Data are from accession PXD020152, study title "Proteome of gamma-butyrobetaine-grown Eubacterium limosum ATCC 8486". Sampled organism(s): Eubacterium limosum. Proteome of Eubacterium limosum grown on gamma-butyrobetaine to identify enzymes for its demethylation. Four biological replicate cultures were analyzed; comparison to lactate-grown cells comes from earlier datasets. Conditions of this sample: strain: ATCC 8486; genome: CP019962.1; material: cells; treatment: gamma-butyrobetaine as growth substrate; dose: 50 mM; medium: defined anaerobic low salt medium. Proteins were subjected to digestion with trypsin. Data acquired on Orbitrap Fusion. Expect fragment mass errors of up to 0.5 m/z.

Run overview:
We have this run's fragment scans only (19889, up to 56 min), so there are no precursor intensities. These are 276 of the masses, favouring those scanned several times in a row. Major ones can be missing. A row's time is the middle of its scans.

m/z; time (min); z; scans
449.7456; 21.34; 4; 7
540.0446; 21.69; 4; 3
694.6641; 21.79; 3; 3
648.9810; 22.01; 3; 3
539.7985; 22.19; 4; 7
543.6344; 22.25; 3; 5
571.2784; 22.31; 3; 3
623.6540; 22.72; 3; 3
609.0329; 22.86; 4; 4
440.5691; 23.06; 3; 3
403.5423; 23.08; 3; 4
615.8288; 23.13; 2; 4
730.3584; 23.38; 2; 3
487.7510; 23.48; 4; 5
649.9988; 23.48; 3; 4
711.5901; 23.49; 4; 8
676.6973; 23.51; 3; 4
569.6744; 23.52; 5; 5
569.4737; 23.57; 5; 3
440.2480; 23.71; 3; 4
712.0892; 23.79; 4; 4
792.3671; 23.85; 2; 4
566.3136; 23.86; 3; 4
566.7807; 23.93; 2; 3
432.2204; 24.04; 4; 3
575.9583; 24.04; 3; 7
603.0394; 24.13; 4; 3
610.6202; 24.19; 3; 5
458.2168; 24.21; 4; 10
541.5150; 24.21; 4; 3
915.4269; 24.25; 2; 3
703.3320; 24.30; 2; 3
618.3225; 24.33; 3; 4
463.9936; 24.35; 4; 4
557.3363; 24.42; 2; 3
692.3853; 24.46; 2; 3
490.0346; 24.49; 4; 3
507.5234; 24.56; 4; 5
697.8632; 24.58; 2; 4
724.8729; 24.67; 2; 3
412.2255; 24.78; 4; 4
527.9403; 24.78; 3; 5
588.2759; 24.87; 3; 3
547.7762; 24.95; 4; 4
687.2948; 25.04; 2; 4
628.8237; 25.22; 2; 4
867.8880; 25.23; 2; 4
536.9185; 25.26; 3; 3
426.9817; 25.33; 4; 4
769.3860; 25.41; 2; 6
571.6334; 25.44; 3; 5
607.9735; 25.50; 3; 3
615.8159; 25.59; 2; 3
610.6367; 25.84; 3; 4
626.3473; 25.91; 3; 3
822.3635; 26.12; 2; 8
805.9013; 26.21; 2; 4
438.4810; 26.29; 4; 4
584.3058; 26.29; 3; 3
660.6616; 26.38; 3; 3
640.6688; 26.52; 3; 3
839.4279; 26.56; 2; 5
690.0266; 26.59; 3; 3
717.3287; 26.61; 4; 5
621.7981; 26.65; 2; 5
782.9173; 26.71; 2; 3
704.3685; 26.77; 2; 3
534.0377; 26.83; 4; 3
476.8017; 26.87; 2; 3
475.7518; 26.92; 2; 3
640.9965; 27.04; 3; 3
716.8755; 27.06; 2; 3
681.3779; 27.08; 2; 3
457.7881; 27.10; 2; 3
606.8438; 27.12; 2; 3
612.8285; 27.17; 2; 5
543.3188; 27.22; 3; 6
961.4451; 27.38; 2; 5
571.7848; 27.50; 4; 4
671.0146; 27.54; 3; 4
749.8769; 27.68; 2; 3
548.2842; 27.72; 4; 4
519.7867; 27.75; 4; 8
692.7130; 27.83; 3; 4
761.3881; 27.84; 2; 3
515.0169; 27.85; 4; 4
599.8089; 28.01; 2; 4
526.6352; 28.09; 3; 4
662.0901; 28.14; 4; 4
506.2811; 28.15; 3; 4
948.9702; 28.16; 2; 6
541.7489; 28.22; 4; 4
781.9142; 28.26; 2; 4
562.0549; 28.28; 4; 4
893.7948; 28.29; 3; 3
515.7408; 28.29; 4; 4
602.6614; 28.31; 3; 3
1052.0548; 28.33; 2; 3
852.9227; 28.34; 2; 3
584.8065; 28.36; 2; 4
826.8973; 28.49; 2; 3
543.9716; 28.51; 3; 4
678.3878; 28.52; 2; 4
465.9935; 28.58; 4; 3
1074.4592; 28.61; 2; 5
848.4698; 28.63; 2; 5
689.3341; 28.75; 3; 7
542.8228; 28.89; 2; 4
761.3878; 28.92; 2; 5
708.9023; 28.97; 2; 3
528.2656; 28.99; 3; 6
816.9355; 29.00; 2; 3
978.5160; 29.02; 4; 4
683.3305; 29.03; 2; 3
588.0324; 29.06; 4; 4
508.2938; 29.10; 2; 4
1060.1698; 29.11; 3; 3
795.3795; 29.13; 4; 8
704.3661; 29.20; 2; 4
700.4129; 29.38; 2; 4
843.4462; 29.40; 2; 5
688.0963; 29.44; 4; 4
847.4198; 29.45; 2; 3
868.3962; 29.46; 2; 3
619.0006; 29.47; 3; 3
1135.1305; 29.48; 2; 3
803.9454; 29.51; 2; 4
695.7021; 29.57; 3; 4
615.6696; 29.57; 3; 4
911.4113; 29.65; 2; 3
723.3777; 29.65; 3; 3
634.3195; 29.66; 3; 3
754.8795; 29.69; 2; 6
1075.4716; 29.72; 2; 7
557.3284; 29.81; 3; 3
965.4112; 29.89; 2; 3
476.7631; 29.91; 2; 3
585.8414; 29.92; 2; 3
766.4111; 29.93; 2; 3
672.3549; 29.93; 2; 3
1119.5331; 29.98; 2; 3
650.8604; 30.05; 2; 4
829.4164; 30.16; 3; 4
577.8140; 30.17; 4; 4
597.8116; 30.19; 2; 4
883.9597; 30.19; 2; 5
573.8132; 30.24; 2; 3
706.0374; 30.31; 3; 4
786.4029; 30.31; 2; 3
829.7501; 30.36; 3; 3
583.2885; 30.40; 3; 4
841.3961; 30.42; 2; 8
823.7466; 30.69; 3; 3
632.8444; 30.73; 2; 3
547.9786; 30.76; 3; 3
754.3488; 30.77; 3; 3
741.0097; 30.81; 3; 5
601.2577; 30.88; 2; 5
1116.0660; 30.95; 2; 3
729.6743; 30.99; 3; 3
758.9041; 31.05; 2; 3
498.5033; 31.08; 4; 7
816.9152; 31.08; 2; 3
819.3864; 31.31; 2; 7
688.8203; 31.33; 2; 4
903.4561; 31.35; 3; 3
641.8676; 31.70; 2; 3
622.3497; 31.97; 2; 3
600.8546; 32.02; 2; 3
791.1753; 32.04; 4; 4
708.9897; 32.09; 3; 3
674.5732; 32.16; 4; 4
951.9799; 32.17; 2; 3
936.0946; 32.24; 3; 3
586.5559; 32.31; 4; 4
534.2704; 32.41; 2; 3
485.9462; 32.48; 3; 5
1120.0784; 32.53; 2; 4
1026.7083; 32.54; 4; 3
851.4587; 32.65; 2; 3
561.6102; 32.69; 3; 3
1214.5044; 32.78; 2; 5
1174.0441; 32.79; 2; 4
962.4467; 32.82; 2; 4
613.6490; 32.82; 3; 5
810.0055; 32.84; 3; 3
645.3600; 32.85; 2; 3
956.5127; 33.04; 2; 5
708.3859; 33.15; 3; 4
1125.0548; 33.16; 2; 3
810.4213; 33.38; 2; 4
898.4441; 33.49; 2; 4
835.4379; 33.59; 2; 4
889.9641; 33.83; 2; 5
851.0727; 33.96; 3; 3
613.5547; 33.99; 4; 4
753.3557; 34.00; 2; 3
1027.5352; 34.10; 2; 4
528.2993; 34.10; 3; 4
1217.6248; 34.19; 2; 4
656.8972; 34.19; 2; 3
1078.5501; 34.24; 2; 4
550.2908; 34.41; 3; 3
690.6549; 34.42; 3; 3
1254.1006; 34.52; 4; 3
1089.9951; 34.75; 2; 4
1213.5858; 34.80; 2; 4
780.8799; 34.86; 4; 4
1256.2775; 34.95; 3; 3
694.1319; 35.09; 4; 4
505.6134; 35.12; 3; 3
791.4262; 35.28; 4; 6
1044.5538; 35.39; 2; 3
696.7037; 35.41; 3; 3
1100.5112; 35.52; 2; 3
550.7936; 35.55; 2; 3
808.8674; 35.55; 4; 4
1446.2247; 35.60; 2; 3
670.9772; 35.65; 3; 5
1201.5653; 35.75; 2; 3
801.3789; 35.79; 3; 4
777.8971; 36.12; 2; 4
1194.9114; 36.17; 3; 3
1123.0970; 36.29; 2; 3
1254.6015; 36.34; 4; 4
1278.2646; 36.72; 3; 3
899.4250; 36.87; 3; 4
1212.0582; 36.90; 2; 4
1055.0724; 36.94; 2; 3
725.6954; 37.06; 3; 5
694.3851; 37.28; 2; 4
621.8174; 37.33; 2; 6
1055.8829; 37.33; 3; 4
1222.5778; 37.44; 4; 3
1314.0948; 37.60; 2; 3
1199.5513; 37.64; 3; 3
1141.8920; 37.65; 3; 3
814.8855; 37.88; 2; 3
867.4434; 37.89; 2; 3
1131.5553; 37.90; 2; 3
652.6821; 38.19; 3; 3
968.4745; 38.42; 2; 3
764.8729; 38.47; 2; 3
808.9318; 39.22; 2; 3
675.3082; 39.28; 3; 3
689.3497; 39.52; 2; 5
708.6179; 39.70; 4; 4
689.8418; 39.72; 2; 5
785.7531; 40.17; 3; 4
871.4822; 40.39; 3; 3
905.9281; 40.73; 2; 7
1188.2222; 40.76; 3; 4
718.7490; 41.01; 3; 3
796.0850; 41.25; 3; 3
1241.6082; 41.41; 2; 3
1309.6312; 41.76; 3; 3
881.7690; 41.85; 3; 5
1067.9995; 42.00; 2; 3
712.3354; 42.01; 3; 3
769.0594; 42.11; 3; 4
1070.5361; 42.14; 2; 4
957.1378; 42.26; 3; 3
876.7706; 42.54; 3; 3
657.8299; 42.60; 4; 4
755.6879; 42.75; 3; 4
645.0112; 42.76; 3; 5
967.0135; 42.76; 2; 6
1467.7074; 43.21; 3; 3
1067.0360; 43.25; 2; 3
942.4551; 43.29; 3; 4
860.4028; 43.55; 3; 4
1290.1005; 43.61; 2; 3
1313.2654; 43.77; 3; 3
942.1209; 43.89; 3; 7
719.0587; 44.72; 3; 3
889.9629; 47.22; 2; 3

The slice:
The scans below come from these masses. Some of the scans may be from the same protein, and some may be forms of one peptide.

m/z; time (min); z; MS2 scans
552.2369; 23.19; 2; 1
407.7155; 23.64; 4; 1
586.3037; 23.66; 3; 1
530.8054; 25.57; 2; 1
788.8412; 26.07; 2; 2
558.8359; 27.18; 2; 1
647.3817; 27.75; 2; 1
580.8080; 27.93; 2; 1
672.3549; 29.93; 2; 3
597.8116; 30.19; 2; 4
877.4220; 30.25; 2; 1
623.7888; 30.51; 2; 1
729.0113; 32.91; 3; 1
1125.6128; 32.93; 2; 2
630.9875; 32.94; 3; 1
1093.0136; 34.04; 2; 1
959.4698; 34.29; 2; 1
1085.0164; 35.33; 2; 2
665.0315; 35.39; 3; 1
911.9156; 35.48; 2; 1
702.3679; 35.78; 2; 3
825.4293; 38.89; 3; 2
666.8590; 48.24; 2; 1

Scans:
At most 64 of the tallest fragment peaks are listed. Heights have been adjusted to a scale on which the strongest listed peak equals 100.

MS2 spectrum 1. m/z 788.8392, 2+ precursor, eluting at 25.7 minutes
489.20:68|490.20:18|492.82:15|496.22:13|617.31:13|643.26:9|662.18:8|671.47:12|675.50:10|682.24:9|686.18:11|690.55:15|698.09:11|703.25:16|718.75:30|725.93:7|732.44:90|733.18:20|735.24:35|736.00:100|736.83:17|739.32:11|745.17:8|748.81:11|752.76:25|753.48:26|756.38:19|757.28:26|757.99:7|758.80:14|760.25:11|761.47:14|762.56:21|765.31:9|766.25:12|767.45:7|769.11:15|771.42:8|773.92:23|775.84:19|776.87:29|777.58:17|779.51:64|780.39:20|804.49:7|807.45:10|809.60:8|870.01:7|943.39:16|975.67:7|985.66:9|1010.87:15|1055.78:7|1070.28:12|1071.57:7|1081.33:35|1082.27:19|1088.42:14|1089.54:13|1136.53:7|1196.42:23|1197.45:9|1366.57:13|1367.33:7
Interpreted peaks: 489.20 (y4) | 490.20 (y4 isotope) | 496.22 (b5) | 617.31 (y6) | 732.44 (y14++) | 760.25 (y7-NH3) | 779.51 (parent-H2O++) | 1081.33 (y10) | 1082.27 (y10 isotope) | 1088.42 (b11) | 1196.42 (y11) | 1197.45 (y11 isotope) | 1366.57 (y13)
Candidate: LPGLDC(cam)GSC(cam)GAPGC(cam)R
Conf.: near certain, 99%
Alternative assignments: none
From: Fe-S cluster protein (B2M23_11900, A0AAC9W3T2)

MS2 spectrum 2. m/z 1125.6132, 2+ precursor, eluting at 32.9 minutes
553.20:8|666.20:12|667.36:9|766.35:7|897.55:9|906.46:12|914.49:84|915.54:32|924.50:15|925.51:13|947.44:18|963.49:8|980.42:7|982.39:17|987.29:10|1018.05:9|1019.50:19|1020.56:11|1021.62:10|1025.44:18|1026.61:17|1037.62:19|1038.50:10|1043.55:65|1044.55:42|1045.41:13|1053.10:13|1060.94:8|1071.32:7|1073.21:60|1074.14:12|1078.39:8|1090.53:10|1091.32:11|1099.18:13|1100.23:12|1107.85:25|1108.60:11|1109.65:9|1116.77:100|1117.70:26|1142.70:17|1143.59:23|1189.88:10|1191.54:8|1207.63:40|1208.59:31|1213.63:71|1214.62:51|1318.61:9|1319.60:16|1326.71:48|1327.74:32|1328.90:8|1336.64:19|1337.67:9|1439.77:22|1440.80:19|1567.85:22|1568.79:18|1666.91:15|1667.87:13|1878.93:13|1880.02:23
Interpreted peaks: 666.20 (b6-NH3) | 906.46 (b8-H2O) | 914.49 (y8) | 915.54 (y8 isotope) | 924.50 (b8) | 1019.50 (b9-H2O) | 1025.44 (y9-H2O) | 1037.62 (b9) | 1038.50 (b9 isotope) | 1043.55 (y9) | 1044.55 (y9 isotope) | 1090.53 (b10-H2O) | 1108.60 (b10) | 1109.65 (b10 isotope) | 1116.77 (parent-H2O++) | 1142.70 (y10) | 1207.63 (b11) | 1208.59 (b11 isotope) | 1213.63 (y11) | 1214.62 (y11 isotope) | 1318.61 (b12-H2O) | 1319.60 (b12-NH3) | 1326.71 (y12) | 1327.74 (y12 isotope) | 1336.64 (b12) | 1337.67 (b12 isotope) | 1439.77 (y13) | 1440.80 (y13 isotope) | 1567.85 (y14) | 1568.79 (y14 isotope) | 1666.91 (y15) | 1667.87 (y15 isotope) | 1878.93 (y17)
Candidate: EKNPDVQIIAVEPWGSQVLK
Conf.: near certain, 99%
Alternative assignments: none
From: Cysteine synthase (B2M23_03850, A0AAC9QSC8)

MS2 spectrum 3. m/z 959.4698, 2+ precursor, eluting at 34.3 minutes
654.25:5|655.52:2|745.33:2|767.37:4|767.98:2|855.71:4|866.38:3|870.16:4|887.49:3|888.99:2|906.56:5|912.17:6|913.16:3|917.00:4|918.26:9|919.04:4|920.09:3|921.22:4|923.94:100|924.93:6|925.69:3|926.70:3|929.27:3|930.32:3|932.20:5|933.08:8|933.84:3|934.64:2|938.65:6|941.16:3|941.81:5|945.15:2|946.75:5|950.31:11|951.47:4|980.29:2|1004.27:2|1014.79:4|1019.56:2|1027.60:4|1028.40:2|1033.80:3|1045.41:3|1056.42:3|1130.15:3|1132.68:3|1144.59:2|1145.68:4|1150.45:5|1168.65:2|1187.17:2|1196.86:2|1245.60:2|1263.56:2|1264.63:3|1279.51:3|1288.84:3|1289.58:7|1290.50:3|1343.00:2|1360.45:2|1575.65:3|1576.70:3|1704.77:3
Interpreted peaks: 745.33 (a7) | 767.37 (y7) | 866.38 (y8) | 887.49 (b8-NH3) | 1144.59 (y10) | 1150.45 (b10) | 1263.56 (b11) | 1575.65 (y14) | 1576.70 (y14 isotope) | 1704.77 (y15)
Candidate: IVETDNTMFVLSEGSFK picked at isotope +1
Conf.: likely, 80%
Alternative assignments: other (long shot, 20%)

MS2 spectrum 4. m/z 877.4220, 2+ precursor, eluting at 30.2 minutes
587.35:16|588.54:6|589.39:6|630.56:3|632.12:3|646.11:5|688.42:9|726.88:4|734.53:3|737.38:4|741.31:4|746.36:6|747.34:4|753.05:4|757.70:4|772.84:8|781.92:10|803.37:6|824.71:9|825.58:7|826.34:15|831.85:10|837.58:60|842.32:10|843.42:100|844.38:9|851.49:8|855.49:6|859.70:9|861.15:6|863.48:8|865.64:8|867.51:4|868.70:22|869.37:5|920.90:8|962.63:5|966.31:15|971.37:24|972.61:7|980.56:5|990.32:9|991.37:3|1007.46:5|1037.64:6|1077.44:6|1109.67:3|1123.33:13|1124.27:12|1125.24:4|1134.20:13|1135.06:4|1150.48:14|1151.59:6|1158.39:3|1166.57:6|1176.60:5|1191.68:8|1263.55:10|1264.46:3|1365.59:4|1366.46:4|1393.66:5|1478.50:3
Interpreted peaks: 589.39 (y5) | 746.36 (b6-H2O) | 843.42 (y8-H2O) | 844.38 (y8-H2O isotope) | 868.70 (parent-H2O++) | 990.32 (y9 or b8-NH3) | 1007.46 (b8) | 1150.48 (y10) | 1151.59 (y10 isotope) | 1263.55 (y11) | 1264.46 (y11 isotope) | 1365.59 (b12)
Candidate: TFIELC(cam)ENTGAEIEK
Conf.: near certain, 99%
Alternative assignments: none
From: RNase adapter RapZ (rapZ, A0AAC9QVF3)

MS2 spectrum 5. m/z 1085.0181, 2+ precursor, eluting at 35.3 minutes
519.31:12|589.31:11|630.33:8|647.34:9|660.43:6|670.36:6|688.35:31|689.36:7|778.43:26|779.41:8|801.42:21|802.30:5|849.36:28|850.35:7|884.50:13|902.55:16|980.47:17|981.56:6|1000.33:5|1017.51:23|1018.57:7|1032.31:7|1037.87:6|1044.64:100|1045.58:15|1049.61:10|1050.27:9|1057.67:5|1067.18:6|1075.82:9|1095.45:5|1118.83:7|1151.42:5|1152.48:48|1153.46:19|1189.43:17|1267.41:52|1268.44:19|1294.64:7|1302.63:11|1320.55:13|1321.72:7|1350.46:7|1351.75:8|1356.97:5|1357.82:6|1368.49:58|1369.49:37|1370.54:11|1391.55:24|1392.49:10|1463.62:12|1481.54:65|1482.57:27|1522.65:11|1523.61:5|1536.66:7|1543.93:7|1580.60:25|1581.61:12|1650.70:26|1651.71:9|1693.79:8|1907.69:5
Interpreted peaks: 519.31 (y5) | 589.31 (b6) | 630.33 (y6-NH3) | 647.34 (y6) | 660.43 (a7) | 670.36 (b7-H2O) | 688.35 (b7) | 689.36 (b7 isotope) | 778.43 (y7) | 779.41 (y7 isotope) | 801.42 (b8) | 802.30 (b8 isotope) | 849.36 (y8) | 850.35 (y8 isotope) | 884.50 (b9-H2O) | 902.55 (b9) | 980.47 (y9) | 981.56 (y9 isotope) | 1017.51 (b10) | 1018.57 (b10 isotope) | 1049.61 (y20++) | 1075.82 (parent-H2O++) | 1095.45 (y10) | 1152.48 (y11) | 1153.46 (y11 isotope) | 1189.43 (b12) | 1267.41 (y12) | 1268.44 (y12 isotope) | 1302.63 (b13-H2O) | 1320.55 (b13) | 1321.72 (b13 isotope) | 1350.46 (y13-H2O) | 1368.49 (y13) | 1369.49 (y13 isotope) | 1391.55 (b14) | 1392.49 (b14 isotope) | 1463.62 (y14-H2O) | 1481.54 (y14) | 1482.57 (y14 isotope) | 1522.65 (b15) | 1523.61 (b15 isotope) | 1580.60 (y15) | 1581.61 (y15 isotope) | 1650.70 (b16) | 1651.71 (b16 isotope) | 1693.79 (y16) | 1907.69 (b19)
Candidate: AFGAEIVLTDGDMAMQGSIDK
Conf.: near certain, 99%
Alternative assignments: none
From: Cysteine synthase (B2M23_03850, A0AAC9QSC8)

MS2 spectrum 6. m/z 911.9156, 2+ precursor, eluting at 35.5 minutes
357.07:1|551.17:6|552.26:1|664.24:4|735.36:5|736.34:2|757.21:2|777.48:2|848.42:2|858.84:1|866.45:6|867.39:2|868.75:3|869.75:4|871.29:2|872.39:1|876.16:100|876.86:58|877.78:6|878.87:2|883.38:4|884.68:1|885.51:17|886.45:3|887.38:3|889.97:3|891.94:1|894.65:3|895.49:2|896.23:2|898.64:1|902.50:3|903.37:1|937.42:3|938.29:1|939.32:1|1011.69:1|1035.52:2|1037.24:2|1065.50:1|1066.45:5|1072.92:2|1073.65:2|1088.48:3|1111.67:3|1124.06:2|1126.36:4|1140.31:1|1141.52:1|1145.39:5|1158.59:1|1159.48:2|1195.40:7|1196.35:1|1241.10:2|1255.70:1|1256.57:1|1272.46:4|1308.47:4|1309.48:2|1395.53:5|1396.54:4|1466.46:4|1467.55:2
Interpreted peaks: none
Candidate: none found

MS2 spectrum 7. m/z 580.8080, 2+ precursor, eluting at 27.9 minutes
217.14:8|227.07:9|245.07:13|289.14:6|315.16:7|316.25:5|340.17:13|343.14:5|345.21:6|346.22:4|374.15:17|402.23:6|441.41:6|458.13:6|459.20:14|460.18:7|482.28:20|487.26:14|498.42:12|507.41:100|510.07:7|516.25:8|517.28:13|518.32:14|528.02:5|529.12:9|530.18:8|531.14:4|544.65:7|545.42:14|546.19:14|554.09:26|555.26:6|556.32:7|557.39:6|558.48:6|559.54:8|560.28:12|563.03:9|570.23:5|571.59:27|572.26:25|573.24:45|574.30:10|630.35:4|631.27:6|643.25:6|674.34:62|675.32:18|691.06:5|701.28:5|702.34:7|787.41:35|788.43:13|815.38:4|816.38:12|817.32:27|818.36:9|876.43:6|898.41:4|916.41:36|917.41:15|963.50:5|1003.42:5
Interpreted peaks: 217.14 (a2) | 227.07 (b2-H2O) | 245.07 (b2) | 289.14 (y2) | 374.15 (b3) | 402.23 (y3) | 459.20 (a4) | 487.26 (b4) | 507.41 (y9++) | 516.25 (y4) | 556.32 (y5-NH3) | 560.28 (a5) | 570.23 (b5-H2O) | 571.59 (parent-H2O++) | 573.24 (y5) | 574.30 (y5 isotope) | 674.34 (y6) | 675.32 (y6 isotope) | 787.41 (y7) | 788.43 (y7 isotope) | 898.41 (y8-H2O) | 916.41 (y8) | 917.41 (y8 isotope)
Candidate: FPELTGNINR
Conf.: near certain, 99%
Alternative assignments: none
From: Fe-S cluster protein (B2M23_11900, A0AAC9W3T2)

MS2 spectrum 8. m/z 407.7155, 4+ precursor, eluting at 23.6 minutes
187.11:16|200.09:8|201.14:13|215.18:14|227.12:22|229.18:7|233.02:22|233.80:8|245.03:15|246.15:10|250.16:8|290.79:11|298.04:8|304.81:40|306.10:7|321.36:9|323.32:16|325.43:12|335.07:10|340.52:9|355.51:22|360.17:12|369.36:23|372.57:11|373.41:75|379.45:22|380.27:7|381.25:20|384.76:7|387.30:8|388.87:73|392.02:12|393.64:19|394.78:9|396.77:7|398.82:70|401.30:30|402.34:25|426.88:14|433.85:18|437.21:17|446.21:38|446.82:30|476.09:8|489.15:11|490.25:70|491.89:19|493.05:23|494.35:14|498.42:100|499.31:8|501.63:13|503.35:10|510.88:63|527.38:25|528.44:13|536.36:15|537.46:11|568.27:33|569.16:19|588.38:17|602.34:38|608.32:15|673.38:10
Interpreted peaks: 304.81 (b6++) | 369.36 (b7++) | 388.87 (y7++) | 426.88 (b8++) | 446.21 (y8++) | 510.88 (y9++) | 568.27 (y10++) | 588.38 (y5) | 608.32 (b6) | 673.38 (y12++)
Candidate: GPKPLDEDMGEAIKK
Conf.: near certain, 99%
Alternative assignments: none
From: Fe-S cluster protein (B2M23_11900, A0AAC9W3T2)

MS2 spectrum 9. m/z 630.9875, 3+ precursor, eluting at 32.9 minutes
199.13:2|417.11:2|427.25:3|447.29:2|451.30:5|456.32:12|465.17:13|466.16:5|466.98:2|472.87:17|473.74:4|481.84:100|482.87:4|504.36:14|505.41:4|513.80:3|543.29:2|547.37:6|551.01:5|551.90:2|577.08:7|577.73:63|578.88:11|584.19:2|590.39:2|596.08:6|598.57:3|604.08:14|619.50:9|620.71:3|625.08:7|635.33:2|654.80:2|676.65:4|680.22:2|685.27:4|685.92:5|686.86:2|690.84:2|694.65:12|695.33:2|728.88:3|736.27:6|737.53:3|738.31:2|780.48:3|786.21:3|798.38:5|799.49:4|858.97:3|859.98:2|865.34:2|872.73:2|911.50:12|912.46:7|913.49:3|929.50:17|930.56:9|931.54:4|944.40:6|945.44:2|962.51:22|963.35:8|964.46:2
Interpreted peaks: 417.11 (y3) | 456.32 (b8-H2O++) | 465.17 (b8++) | 472.87 (y8-H2O++) | 481.84 (y8++) | 504.36 (y4) | 505.41 (y4 isotope) | 513.80 (b9++) | 547.37 (y9++) | 584.19 (b5) | 635.33 (y5) | 694.65 (b12++) | 736.27 (y6) | 780.48 (b7-H2O) | 798.38 (b7) | 858.97 (b15++) | 865.34 (y7) | 911.50 (b8-H2O) | 912.46 (b8-H2O isotope) | 929.50 (b8) | 930.56 (b8 isotope) | 962.51 (y8) | 963.35 (y8 isotope)
Candidate: GYHLILTMPETMSIER
Conf.: near certain, 99%
Alternative assignments: none
From: Cysteine synthase (B2M23_03850, A0AAC9QSC8)

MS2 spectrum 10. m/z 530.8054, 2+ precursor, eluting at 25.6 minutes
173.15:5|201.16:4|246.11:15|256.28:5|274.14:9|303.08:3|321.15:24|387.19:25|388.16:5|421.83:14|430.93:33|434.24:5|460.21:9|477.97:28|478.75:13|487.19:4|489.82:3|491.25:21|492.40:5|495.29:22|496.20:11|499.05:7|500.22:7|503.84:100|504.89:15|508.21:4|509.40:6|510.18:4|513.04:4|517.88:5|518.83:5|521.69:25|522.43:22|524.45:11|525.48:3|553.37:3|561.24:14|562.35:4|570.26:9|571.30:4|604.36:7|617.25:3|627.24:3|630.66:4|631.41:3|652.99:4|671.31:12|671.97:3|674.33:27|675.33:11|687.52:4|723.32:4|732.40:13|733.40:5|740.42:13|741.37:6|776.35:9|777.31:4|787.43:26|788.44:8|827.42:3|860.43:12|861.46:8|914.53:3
Interpreted peaks: 173.15 (a2) | 201.16 (b2) | 246.11 (y5++) | 321.15 (y3) | 421.83 (y8-H2O++) | 430.93 (y8++) | 434.24 (y4) | 491.25 (y5) | 492.40 (y5 isotope) | 521.69 (parent-H2O++) | 553.37 (b5-NH3) | 570.26 (b5) | 571.30 (b5 isotope) | 604.36 (y6) | 627.24 (b6) | 723.32 (b7-NH3) | 732.40 (y7) | 733.40 (y7 isotope) | 740.42 (b7) | 741.37 (b7 isotope) | 827.42 (b8) | 860.43 (y8) | 861.46 (y8 isotope) | 914.53 (b9)
Candidate: SLQQLGISSK
Conf.: near certain, 99%
Alternative assignments: none
From: ATP-binding protein (rsbT, A0A6N3F552)

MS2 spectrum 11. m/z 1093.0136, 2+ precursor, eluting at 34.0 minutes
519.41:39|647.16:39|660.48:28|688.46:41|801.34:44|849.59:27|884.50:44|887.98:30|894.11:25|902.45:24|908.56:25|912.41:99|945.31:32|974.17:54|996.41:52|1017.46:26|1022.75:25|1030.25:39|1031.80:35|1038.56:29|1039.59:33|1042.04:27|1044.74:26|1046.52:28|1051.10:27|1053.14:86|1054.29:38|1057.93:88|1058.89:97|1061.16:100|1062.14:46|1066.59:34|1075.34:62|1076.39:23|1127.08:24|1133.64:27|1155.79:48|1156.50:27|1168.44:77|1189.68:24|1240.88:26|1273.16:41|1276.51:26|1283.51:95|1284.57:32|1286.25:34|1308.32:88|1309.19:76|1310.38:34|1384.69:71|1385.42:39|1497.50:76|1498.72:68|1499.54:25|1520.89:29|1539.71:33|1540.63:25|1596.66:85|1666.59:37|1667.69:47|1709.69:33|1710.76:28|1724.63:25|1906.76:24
Relative to scan 5, the neutral mass is about 15.99 Da heavier. Shared peaks include scan 5's b7, b8, b9, b10, b12, y5, y6 and y8. Shifted by that mass: scan 5's b16 to 1666.59, y9 to 996.41, y11 to 1168.44, y12 to 1283.51, y13 to 1384.69.
Interpreted peaks: 519.41 (y5) | 647.16 (y6) | 660.48 (a7) | 688.46 (b7) | 801.34 (b8) | 849.59 (y8) | 884.50 (b9-H2O) | 902.45 (b9) | 996.41 (y9) | 1017.46 (b10) | 1046.52 (a11) | 1057.93 (y20++) | 1168.44 (y11) | 1189.68 (b12) | 1283.51 (y12) | 1284.57 (y12 isotope) | 1384.69 (y13) | 1497.50 (y14) | 1596.66 (y15) | 1666.59 (b16) | 1667.69 (b16 isotope) | 1709.69 (y16) | 1710.76 (y16 isotope) | 1906.76 (b19-NH3)
Candidate: AFGAEIVLTDGDM(ox)AMQGSIDK
Conf.: very likely, 90%
Alternative assignments: AFGAEIVLTDGDMAM(ox)QGSIDK (long shot, 5%)
Localization is not certain.
From: Cysteine synthase (B2M23_03850, A0AAC9QSC8)

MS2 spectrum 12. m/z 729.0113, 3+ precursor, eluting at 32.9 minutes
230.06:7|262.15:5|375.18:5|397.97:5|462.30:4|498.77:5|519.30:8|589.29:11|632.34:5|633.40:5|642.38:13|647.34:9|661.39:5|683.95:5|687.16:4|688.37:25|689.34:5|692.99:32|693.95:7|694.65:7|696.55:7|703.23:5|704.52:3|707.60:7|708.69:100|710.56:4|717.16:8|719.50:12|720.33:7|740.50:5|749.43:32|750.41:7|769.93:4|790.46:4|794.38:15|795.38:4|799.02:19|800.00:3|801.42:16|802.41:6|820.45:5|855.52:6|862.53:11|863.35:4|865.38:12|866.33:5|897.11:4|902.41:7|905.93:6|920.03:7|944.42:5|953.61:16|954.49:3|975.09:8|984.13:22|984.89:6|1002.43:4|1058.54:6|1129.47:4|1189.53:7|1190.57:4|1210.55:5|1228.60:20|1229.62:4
The same neutral mass as scan 11, at another charge. A modification may sit on another residue here, which would move the fragments between the two sites. Shared peaks include scan 11's b7, b8, b9, b12, y5 and y6.
Interpreted peaks: 262.15 (y2) | 375.18 (y3) | 462.30 (y4) | 498.77 (y9++) | 519.30 (y5) | 589.29 (b6) | 642.38 (y12++) | 647.34 (y6) | 688.37 (b7) | 689.34 (b7 isotope) | 692.99 (y13++) | 749.43 (y14++) | 769.93 (b15++) | 794.38 (y7) | 795.38 (y7 isotope) | 799.02 (y15++) | 801.42 (b8) | 802.41 (b8 isotope) | 855.52 (y16++) | 862.53 (b17++) | 865.38 (y8) | 866.33 (y8 isotope) | 902.41 (b9) | 905.93 (b18++) | 920.03 (y17++) | 953.61 (b19-H2O++) | 984.13 (y19++) | 1189.53 (b12) | 1190.57 (b12 isotope)
Candidate: AFGAEIVLTDGDMAM(ox)QGSIDK
Conf.: near certain, 99%
Alternative assignments: none
From: Cysteine synthase (B2M23_03850, A0AAC9QSC8)

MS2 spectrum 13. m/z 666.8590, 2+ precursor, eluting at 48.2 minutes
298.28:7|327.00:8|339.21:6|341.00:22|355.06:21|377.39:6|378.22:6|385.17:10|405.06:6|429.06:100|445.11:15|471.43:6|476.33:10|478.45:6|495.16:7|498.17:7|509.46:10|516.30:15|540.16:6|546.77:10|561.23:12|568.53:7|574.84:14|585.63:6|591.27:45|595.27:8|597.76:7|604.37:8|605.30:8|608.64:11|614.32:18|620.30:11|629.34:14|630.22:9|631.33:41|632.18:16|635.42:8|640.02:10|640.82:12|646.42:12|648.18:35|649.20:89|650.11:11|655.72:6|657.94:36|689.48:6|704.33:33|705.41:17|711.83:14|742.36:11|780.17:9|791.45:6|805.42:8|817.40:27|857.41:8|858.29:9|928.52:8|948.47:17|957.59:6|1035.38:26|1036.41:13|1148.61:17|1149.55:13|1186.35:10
Interpreted peaks: 298.28 (b3) | 385.17 (b4) | 405.06 (y3) | 476.33 (y4) | 498.17 (b5-H2O) | 516.30 (b5) | 574.84 (y10++) | 591.27 (y5) | 629.34 (b6) | 657.94 (parent-H2O++) | 704.33 (y6) | 705.41 (y6 isotope) | 742.36 (b7) | 817.40 (y7) | 857.41 (b8) | 928.52 (b9) | 948.47 (y8) | 1035.38 (y9) | 1036.41 (y9 isotope) | 1148.61 (y10) | 1149.55 (y10 isotope)
Candidate: IALSMILDAEEK
Conf.: near certain, 99%
Alternative assignments: none
From: Cysteine synthase (B2M23_03850, A0AAC9QSC8)

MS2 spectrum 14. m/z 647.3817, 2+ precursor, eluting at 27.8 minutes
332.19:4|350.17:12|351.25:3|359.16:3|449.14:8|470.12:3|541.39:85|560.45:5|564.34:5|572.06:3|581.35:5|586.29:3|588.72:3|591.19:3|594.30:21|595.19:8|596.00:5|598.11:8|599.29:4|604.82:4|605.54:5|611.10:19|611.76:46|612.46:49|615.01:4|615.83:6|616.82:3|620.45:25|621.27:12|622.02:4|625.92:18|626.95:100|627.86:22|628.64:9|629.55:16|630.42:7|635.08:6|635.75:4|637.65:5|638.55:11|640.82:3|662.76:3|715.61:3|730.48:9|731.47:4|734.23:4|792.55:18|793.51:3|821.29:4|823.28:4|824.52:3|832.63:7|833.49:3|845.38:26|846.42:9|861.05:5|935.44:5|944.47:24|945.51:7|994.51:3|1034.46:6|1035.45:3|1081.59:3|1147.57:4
Interpreted peaks: 332.19 (b3-H2O) | 350.17 (b3) | 351.25 (b3 isotope) | 359.16 (y3) | 449.14 (b4) | 541.39 (y10++) | 564.34 (b5) | 638.55 (parent-H2O++) | 730.48 (y7) | 731.47 (y7 isotope) | 845.38 (y8) | 846.42 (y8 isotope) | 935.44 (b9) | 944.47 (y9) | 945.51 (y9 isotope) | 1034.46 (b10) | 1035.45 (b10 isotope) | 1081.59 (y10) | 1147.57 (b11)
Candidate: VLHVDGISNVIK
Conf.: near certain, 99%
Alternative assignments: none
From: Fe-S cluster protein (B2M23_11900, A0AAC9W3T2)

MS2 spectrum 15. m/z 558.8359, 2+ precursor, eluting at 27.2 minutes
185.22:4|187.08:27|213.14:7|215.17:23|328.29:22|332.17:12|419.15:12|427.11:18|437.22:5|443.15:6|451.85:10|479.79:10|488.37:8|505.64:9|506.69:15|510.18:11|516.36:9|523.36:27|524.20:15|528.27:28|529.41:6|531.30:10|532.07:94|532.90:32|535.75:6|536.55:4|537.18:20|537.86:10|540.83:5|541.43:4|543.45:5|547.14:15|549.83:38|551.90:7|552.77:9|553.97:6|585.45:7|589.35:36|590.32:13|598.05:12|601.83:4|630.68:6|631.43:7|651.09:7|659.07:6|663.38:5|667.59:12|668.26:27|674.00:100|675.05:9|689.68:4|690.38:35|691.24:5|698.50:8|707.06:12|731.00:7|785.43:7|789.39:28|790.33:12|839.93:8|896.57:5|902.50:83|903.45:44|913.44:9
Interpreted peaks: 187.08 (a2 or y2-NH3) | 215.17 (b2) | 328.29 (b3) | 332.17 (y4) | 419.15 (y5) | 451.85 (y10++) | 528.27 (b5) | 529.41 (b5 isotope) | 549.83 (parent-H2O++) | 585.45 (b6) | 589.35 (y7) | 590.32 (y7 isotope) | 690.38 (y8) | 691.24 (y8 isotope) | 698.50 (b7) | 785.43 (b8) | 789.39 (y9) | 790.33 (y9 isotope) | 902.50 (y10) | 903.45 (y10 isotope) | 913.44 (b10)
Candidate: TIIVTGLSGAGK
Conf.: near certain, 99%
Alternative assignments: none
From: RNase adapter RapZ (rapZ, A0AAC9QVF3)

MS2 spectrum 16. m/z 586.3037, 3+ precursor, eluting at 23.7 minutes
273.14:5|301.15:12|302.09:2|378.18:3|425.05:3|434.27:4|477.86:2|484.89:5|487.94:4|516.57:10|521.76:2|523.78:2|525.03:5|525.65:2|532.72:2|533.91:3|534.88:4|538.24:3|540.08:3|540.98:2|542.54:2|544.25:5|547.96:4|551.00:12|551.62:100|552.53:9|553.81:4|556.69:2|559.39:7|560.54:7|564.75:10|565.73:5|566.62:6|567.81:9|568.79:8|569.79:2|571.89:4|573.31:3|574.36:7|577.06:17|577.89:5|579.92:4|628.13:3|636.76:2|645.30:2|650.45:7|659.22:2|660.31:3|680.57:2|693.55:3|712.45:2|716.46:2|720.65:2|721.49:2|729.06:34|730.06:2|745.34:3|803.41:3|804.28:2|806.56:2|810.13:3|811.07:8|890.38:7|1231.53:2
Interpreted peaks: 273.14 (a2) | 301.15 (b2) | 477.86 (b8++) | 567.81 (y11++) | 636.76 (b11++) | 645.30 (y6) | 716.46 (y7) | 729.06 (y14++) | 803.41 (y8) | 804.28 (y8 isotope) | 890.38 (y9) | 1231.53 (y12)
Candidate: HYPKPMISSAC(cam)PAVAK
Conf.: near certain, 99%
Alternative assignments: none
From: Fe-S cluster protein (B2M23_11900, A0AAC9W3T2)

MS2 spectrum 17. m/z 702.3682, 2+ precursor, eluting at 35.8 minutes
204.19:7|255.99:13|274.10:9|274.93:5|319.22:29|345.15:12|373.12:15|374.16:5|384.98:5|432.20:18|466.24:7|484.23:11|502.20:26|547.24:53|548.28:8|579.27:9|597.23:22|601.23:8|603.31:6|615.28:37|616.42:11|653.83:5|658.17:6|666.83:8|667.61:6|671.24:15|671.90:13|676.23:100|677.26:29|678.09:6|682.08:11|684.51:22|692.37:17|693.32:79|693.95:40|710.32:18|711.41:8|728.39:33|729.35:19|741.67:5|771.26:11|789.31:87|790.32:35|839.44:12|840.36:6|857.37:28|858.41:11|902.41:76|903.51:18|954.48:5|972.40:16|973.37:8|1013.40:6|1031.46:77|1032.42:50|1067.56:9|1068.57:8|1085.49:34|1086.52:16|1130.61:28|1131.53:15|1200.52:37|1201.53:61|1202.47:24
Interpreted peaks: 204.19 (y2) | 255.99 (b3-H2O) | 274.10 (b3) | 319.22 (y3) | 345.15 (a4) | 373.12 (b4) | 374.16 (b4 isotope) | 432.20 (y4) | 484.23 (b5-H2O) | 502.20 (b5) | 547.24 (y5) | 548.28 (y5 isotope) | 597.23 (b6-H2O) | 601.23 (y11++) | 615.28 (b6) | 616.42 (b6 isotope) | 658.17 (y6-H2O) | 676.23 (y6) | 677.26 (y6 isotope) | 693.32 (parent-H2O++) | 710.32 (b7-H2O) | 711.41 (b7-H2O isotope) | 728.39 (b7) | 729.35 (b7 isotope) | 789.31 (y7) | 790.32 (y7 isotope) | 839.44 (b8-H2O) | 840.36 (b8-H2O isotope) | 857.37 (b8) | 858.41 (b8 isotope) | 902.41 (y8) | 903.51 (y8 isotope) | 954.48 (b9-H2O) | 972.40 (b9) | 973.37 (b9 isotope) | 1013.40 (y9-H2O) | 1031.46 (y9) | 1032.42 (y9 isotope) | 1067.56 (b10-H2O) | 1068.57 (b10-H2O isotope) | 1085.49 (b10) | 1086.52 (b10 isotope) | 1130.61 (y10) | 1131.53 (y10 isotope) | 1200.52 (b11) | 1201.53 (y11) | 1202.47 (y11 isotope)
Candidate: TTAVEILEDLDGK
Conf.: near certain, 99%
Alternative assignments: none
From: Cysteine synthase (B2M23_03850, A0AAC9QSC8)

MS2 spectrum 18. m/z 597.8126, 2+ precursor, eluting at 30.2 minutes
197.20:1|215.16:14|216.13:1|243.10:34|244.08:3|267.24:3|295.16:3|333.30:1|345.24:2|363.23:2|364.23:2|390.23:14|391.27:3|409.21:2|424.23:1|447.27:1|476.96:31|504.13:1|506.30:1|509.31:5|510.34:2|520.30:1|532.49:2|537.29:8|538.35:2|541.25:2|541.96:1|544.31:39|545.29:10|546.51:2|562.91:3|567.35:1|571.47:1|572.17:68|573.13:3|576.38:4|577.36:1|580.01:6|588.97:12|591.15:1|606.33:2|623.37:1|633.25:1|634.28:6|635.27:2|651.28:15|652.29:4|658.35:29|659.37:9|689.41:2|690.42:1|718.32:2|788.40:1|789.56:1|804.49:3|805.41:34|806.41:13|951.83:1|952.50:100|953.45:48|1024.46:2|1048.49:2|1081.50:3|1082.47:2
Interpreted peaks: 215.16 (a2) | 243.10 (b2) | 390.23 (b3 or y4) | 476.96 (y9++) | 509.31 (a4) | 537.29 (b4) | 538.35 (b4 isotope) | 541.25 (y10++) | 544.31 (y6) | 545.29 (y6 isotope) | 588.97 (parent-H2O++) | 634.28 (b5-NH3) | 635.27 (b5-NH3 isotope) | 651.28 (b5) | 652.29 (b5 isotope) | 658.35 (y7) | 659.37 (y7 isotope) | 805.41 (y8) | 806.41 (y8 isotope) | 952.50 (y9) | 953.45 (y9 isotope) | 1048.49 (b10) | 1081.50 (y10) | 1082.47 (y10 isotope)
Candidate: LEFFNPGGSVK
Conf.: near certain, 99%
Alternative assignments: none
From: Cysteine synthase (B2M23_03850, A0AAC9QSC8)

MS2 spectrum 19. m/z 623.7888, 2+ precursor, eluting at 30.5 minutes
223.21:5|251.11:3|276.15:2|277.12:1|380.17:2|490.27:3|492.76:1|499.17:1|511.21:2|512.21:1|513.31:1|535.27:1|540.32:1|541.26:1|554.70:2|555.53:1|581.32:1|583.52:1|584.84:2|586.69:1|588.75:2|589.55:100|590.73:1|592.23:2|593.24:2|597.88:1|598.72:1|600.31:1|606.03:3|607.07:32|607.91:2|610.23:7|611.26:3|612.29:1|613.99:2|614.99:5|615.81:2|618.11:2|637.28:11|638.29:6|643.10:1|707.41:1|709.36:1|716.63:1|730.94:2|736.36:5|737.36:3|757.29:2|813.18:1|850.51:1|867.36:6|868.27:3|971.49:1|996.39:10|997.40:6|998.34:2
Interpreted peaks: 223.21 (a2) | 251.11 (b2) | 380.17 (b3) | 490.27 (y4) | 511.21 (b4) | 512.21 (b4 isotope) | 592.23 (b5-H2O) | 610.23 (b5) | 611.26 (b5 isotope) | 614.99 (parent-H2O++) | 637.28 (y5) | 638.29 (y5 isotope) | 736.36 (y6) | 757.29 (b6) | 867.36 (y7) | 868.27 (y7 isotope) | 996.39 (y8) | 997.40 (y8 isotope)
Candidate: SYEMVFDVEK
Conf.: near certain, 99%
Alternative assignments: none
From: ATP-binding protein (rsbT, A0A6N3F552)

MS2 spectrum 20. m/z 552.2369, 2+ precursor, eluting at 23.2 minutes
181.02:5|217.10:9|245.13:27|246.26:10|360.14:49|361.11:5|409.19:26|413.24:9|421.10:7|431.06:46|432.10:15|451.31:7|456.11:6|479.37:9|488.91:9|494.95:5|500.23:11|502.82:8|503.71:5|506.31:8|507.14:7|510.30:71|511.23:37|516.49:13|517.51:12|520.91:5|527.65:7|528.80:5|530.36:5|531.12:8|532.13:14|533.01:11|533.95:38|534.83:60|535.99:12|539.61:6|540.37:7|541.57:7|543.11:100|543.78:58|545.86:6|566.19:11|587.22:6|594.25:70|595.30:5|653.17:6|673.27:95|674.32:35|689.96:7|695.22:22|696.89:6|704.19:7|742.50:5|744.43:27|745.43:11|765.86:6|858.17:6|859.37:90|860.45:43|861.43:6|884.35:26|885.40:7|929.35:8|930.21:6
Interpreted peaks: 217.10 (a2) | 245.13 (b2) | 360.14 (b3) | 361.11 (b3 isotope) | 409.19 (y3) | 431.06 (b4) | 432.10 (b4 isotope) | 510.30 (y4) | 543.11 (parent-H2O++) | 566.19 (a5) | 594.25 (b5) | 595.30 (b5 isotope) | 673.27 (y5) | 674.32 (y5 isotope) | 695.22 (b6) | 744.43 (y6) | 745.43 (y6 isotope) | 858.17 (b7) | 859.37 (y7) | 860.45 (y7 isotope) | 929.35 (b8)
Candidate: DEDAYTYAR
Conf.: near certain, 99%
Alternative assignments: none
From: Cysteine synthase (B2M23_03850, A0AAC9QSC8)

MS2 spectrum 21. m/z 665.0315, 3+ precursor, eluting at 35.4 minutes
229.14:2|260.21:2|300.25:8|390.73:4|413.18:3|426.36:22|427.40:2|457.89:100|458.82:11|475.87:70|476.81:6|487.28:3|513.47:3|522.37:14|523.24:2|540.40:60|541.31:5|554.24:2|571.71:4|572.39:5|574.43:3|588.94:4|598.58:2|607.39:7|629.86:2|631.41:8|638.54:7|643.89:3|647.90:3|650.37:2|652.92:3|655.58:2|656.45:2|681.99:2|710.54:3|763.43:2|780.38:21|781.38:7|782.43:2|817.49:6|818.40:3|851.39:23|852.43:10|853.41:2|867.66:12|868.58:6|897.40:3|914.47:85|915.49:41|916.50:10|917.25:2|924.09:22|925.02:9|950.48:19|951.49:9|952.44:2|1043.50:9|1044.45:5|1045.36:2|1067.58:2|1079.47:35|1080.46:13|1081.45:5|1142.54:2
Compared with scan 2, the neutral mass is about 257.14 Da lighter. Recurring here: that scan's y8, y9 and y10. Shifted by that mass: scan 2's b9 to 780.38 (b7 here), b10 to 851.39 (b8 here), b11 to 950.48 (b9 here), b12 to 1079.47 (b10 here).
Interpreted peaks: 260.21 (y2) | 426.36 (b8++) | 457.89 (y8++) | 475.87 (b9++) | 487.28 (y4) | 522.37 (y9++) | 540.40 (b10++) | 554.24 (b5) | 571.71 (y10++) | 574.43 (y5) | 588.94 (b11++) | 607.39 (y11++) | 631.41 (y6) | 650.37 (b6-NH3) | 681.99 (b12++) | 710.54 (b13++) | 763.43 (b7-NH3) | 780.38 (b7) | 781.38 (b7 isotope) | 817.49 (y7) | 818.40 (y7 isotope) | 851.39 (b8) | 852.43 (b8 isotope) | 867.66 (b16++) | 897.40 (y8-NH3) | 914.47 (y8) | 915.49 (y8 isotope) | 924.09 (b17++) | 950.48 (b9) | 951.49 (b9 isotope) | 1043.50 (y9) | 1044.45 (y9 isotope) | 1079.47 (b10) | 1080.46 (b10 isotope) | 1142.54 (y10)
Candidate: NPDVQIIAVEPWGSQVLK
Conf.: near certain, 99%
Alternative assignments: none
From: Cysteine synthase (B2M23_03850, A0AAC9QSC8)

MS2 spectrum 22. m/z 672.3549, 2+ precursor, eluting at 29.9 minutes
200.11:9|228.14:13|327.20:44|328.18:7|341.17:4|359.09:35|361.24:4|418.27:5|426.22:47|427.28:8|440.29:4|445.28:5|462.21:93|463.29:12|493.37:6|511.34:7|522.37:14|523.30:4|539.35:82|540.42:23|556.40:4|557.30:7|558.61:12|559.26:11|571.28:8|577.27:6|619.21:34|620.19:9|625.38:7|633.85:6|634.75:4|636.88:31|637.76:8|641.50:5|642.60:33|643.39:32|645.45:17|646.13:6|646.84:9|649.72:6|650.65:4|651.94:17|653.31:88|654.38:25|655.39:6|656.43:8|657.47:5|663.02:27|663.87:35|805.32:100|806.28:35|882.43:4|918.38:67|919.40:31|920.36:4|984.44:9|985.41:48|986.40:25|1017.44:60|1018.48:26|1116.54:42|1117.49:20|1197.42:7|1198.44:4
Interpreted peaks: 200.11 (a2) | 228.14 (b2) | 327.20 (b3) | 361.24 (y3) | 426.22 (b4) | 427.28 (b4 isotope) | 445.28 (y4-NH3) | 462.21 (y4) | 463.29 (y4 isotope) | 511.34 (a5) | 522.37 (b5-NH3) | 523.30 (b5-NH3 isotope) | 539.35 (b5) | 540.42 (b5 isotope) | 559.26 (y5-H2O or y10++) | 577.27 (y5) | 653.31 (b6-NH3) | 654.38 (b6-NH3 isotope) | 805.32 (y7) | 806.28 (y7 isotope) | 882.43 (b8) | 918.38 (y8) | 919.40 (y8 isotope) | 1017.44 (y9) | 1018.48 (y9 isotope) | 1116.54 (y10) | 1117.49 (y10 isotope)
Candidate: NIVVLMPDTGER
Conf.: near certain, 99%
Alternative assignments: none
From: Cysteine synthase (B2M23_03850, A0AAC9QSC8)

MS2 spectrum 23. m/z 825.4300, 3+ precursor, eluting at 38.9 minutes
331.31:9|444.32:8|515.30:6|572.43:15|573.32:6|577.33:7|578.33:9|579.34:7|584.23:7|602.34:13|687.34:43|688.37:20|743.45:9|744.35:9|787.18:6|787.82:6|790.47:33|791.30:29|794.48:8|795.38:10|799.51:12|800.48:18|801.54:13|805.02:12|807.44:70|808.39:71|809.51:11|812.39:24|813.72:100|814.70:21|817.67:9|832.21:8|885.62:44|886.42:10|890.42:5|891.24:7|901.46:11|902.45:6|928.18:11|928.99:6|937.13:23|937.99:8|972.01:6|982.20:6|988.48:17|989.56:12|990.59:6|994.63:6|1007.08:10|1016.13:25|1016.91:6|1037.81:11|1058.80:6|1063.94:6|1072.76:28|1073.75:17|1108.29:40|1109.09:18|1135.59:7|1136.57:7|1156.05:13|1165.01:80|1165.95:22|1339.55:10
Interpreted peaks: 331.31 (y3) | 444.32 (y4) | 515.30 (y5) | 572.43 (y6) | 573.32 (y6 isotope) | 584.23 (b6-H2O) | 602.34 (b6) | 687.34 (y7) | 688.37 (y7 isotope) | 744.35 (b14++) | 794.48 (b8-H2O) | 795.38 (b8-NH3) | 800.48 (y8) | 812.39 (b8) | 832.21 (y16++) | 885.62 (b17-H2O++) | 901.46 (y9) | 902.45 (y9 isotope) | 928.18 (y18-H2O++) | 937.13 (y18++) | 988.48 (y10) | 989.56 (y10 isotope) | 1007.08 (b20-H2O++) | 1016.13 (b20++) | 1037.81 (y20++) | 1072.76 (b21++) | 1108.29 (b22++) | 1135.59 (y11) | 1165.01 (b23++) | 1339.55 (b13)
Candidate: ATEVSNPLPSDDLFSTIDGAIAIK
Conf.: near certain, 99%
Alternative assignments: none
From: Fe-S cluster protein (B2M23_11900, A0AAC9W3T2)

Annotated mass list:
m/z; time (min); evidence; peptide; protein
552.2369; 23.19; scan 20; DEDAYTYAR; Cysteine synthase (A0AAC9QSC8)
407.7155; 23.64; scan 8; GPKPLDEDMGEAIKK; Fe-S cluster protein (A0AAC9W3T2)
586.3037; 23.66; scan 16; HYPKPMISSAC(cam)PAVAK; Fe-S cluster protein (A0AAC9W3T2)
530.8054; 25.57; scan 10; SLQQLGISSK; rsbT
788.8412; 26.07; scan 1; LPGLDC(cam)GSC(cam)GAPGC(cam)R; Fe-S cluster protein (A0AAC9W3T2)
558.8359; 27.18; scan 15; TIIVTGLSGAGK; rapZ
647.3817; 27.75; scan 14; VLHVDGISNVIK; Fe-S cluster protein (A0AAC9W3T2)
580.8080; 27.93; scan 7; FPELTGNINR; Fe-S cluster protein (A0AAC9W3T2)
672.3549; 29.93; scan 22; NIVVLMPDTGER; Cysteine synthase (A0AAC9QSC8)
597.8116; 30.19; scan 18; LEFFNPGGSVK; Cysteine synthase (A0AAC9QSC8)
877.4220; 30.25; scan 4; TFIELC(cam)ENTGAEIEK; rapZ
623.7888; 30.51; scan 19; SYEMVFDVEK; rsbT
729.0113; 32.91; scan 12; AFGAEIVLTDGDMAM(ox)QGSIDK; Cysteine synthase (A0AAC9QSC8)
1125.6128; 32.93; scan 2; EKNPDVQIIAVEPWGSQVLK; Cysteine synthase (A0AAC9QSC8)
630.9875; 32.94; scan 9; GYHLILTMPETMSIER; Cysteine synthase (A0AAC9QSC8)
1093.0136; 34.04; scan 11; AFGAEIVLTDGDM(ox)AMQGSIDK (site uncertain); Cysteine synthase (A0AAC9QSC8)
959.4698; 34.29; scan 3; IVETDNTMFVLSEGSFK picked at isotope +1 (uncertain); -
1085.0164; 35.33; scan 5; AFGAEIVLTDGDMAMQGSIDK; Cysteine synthase (A0AAC9QSC8)
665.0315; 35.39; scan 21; NPDVQIIAVEPWGSQVLK; Cysteine synthase (A0AAC9QSC8)
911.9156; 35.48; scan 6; unassigned; -
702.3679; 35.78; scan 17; TTAVEILEDLDGK; Cysteine synthase (A0AAC9QSC8)
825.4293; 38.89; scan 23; ATEVSNPLPSDDLFSTIDGAIAIK; Fe-S cluster protein (A0AAC9W3T2)
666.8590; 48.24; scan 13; IALSMILDAEEK; Cysteine synthase (A0AAC9QSC8)

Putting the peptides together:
- Scans 1, 7, 8, 14, 16 and 23: 6 peptides of Fe-S cluster protein (B2M23_11900, A0AAC9W3T2). These scans cover residues 130-145, 151-160, 199-222, 266-277, 358-372 and 383-397 of its 452 residues.
- Scans 2, 5, 9, 11, 12, 13, 17, 18, 20, 21 and 22: 9 peptides of Cysteine synthase (B2M23_03850, A0AAC9QSC8). These scans cover residues 36-46, 49-60, 89-104, 110-130, 159-171, 194-213, 247-255 and 289-300 of its 308 residues.
- Scans 4 and 15: 2 peptides of RNase adapter RapZ (rapZ, A0AAC9QVF3). These scans cover residues 3-14 and 39-53 of its 290 residues.
- Scans 10 and 19: 2 peptides of ATP-binding protein (rsbT, A0A6N3F552). These scans cover residues 2-11 and 27-36 of its 138 residues.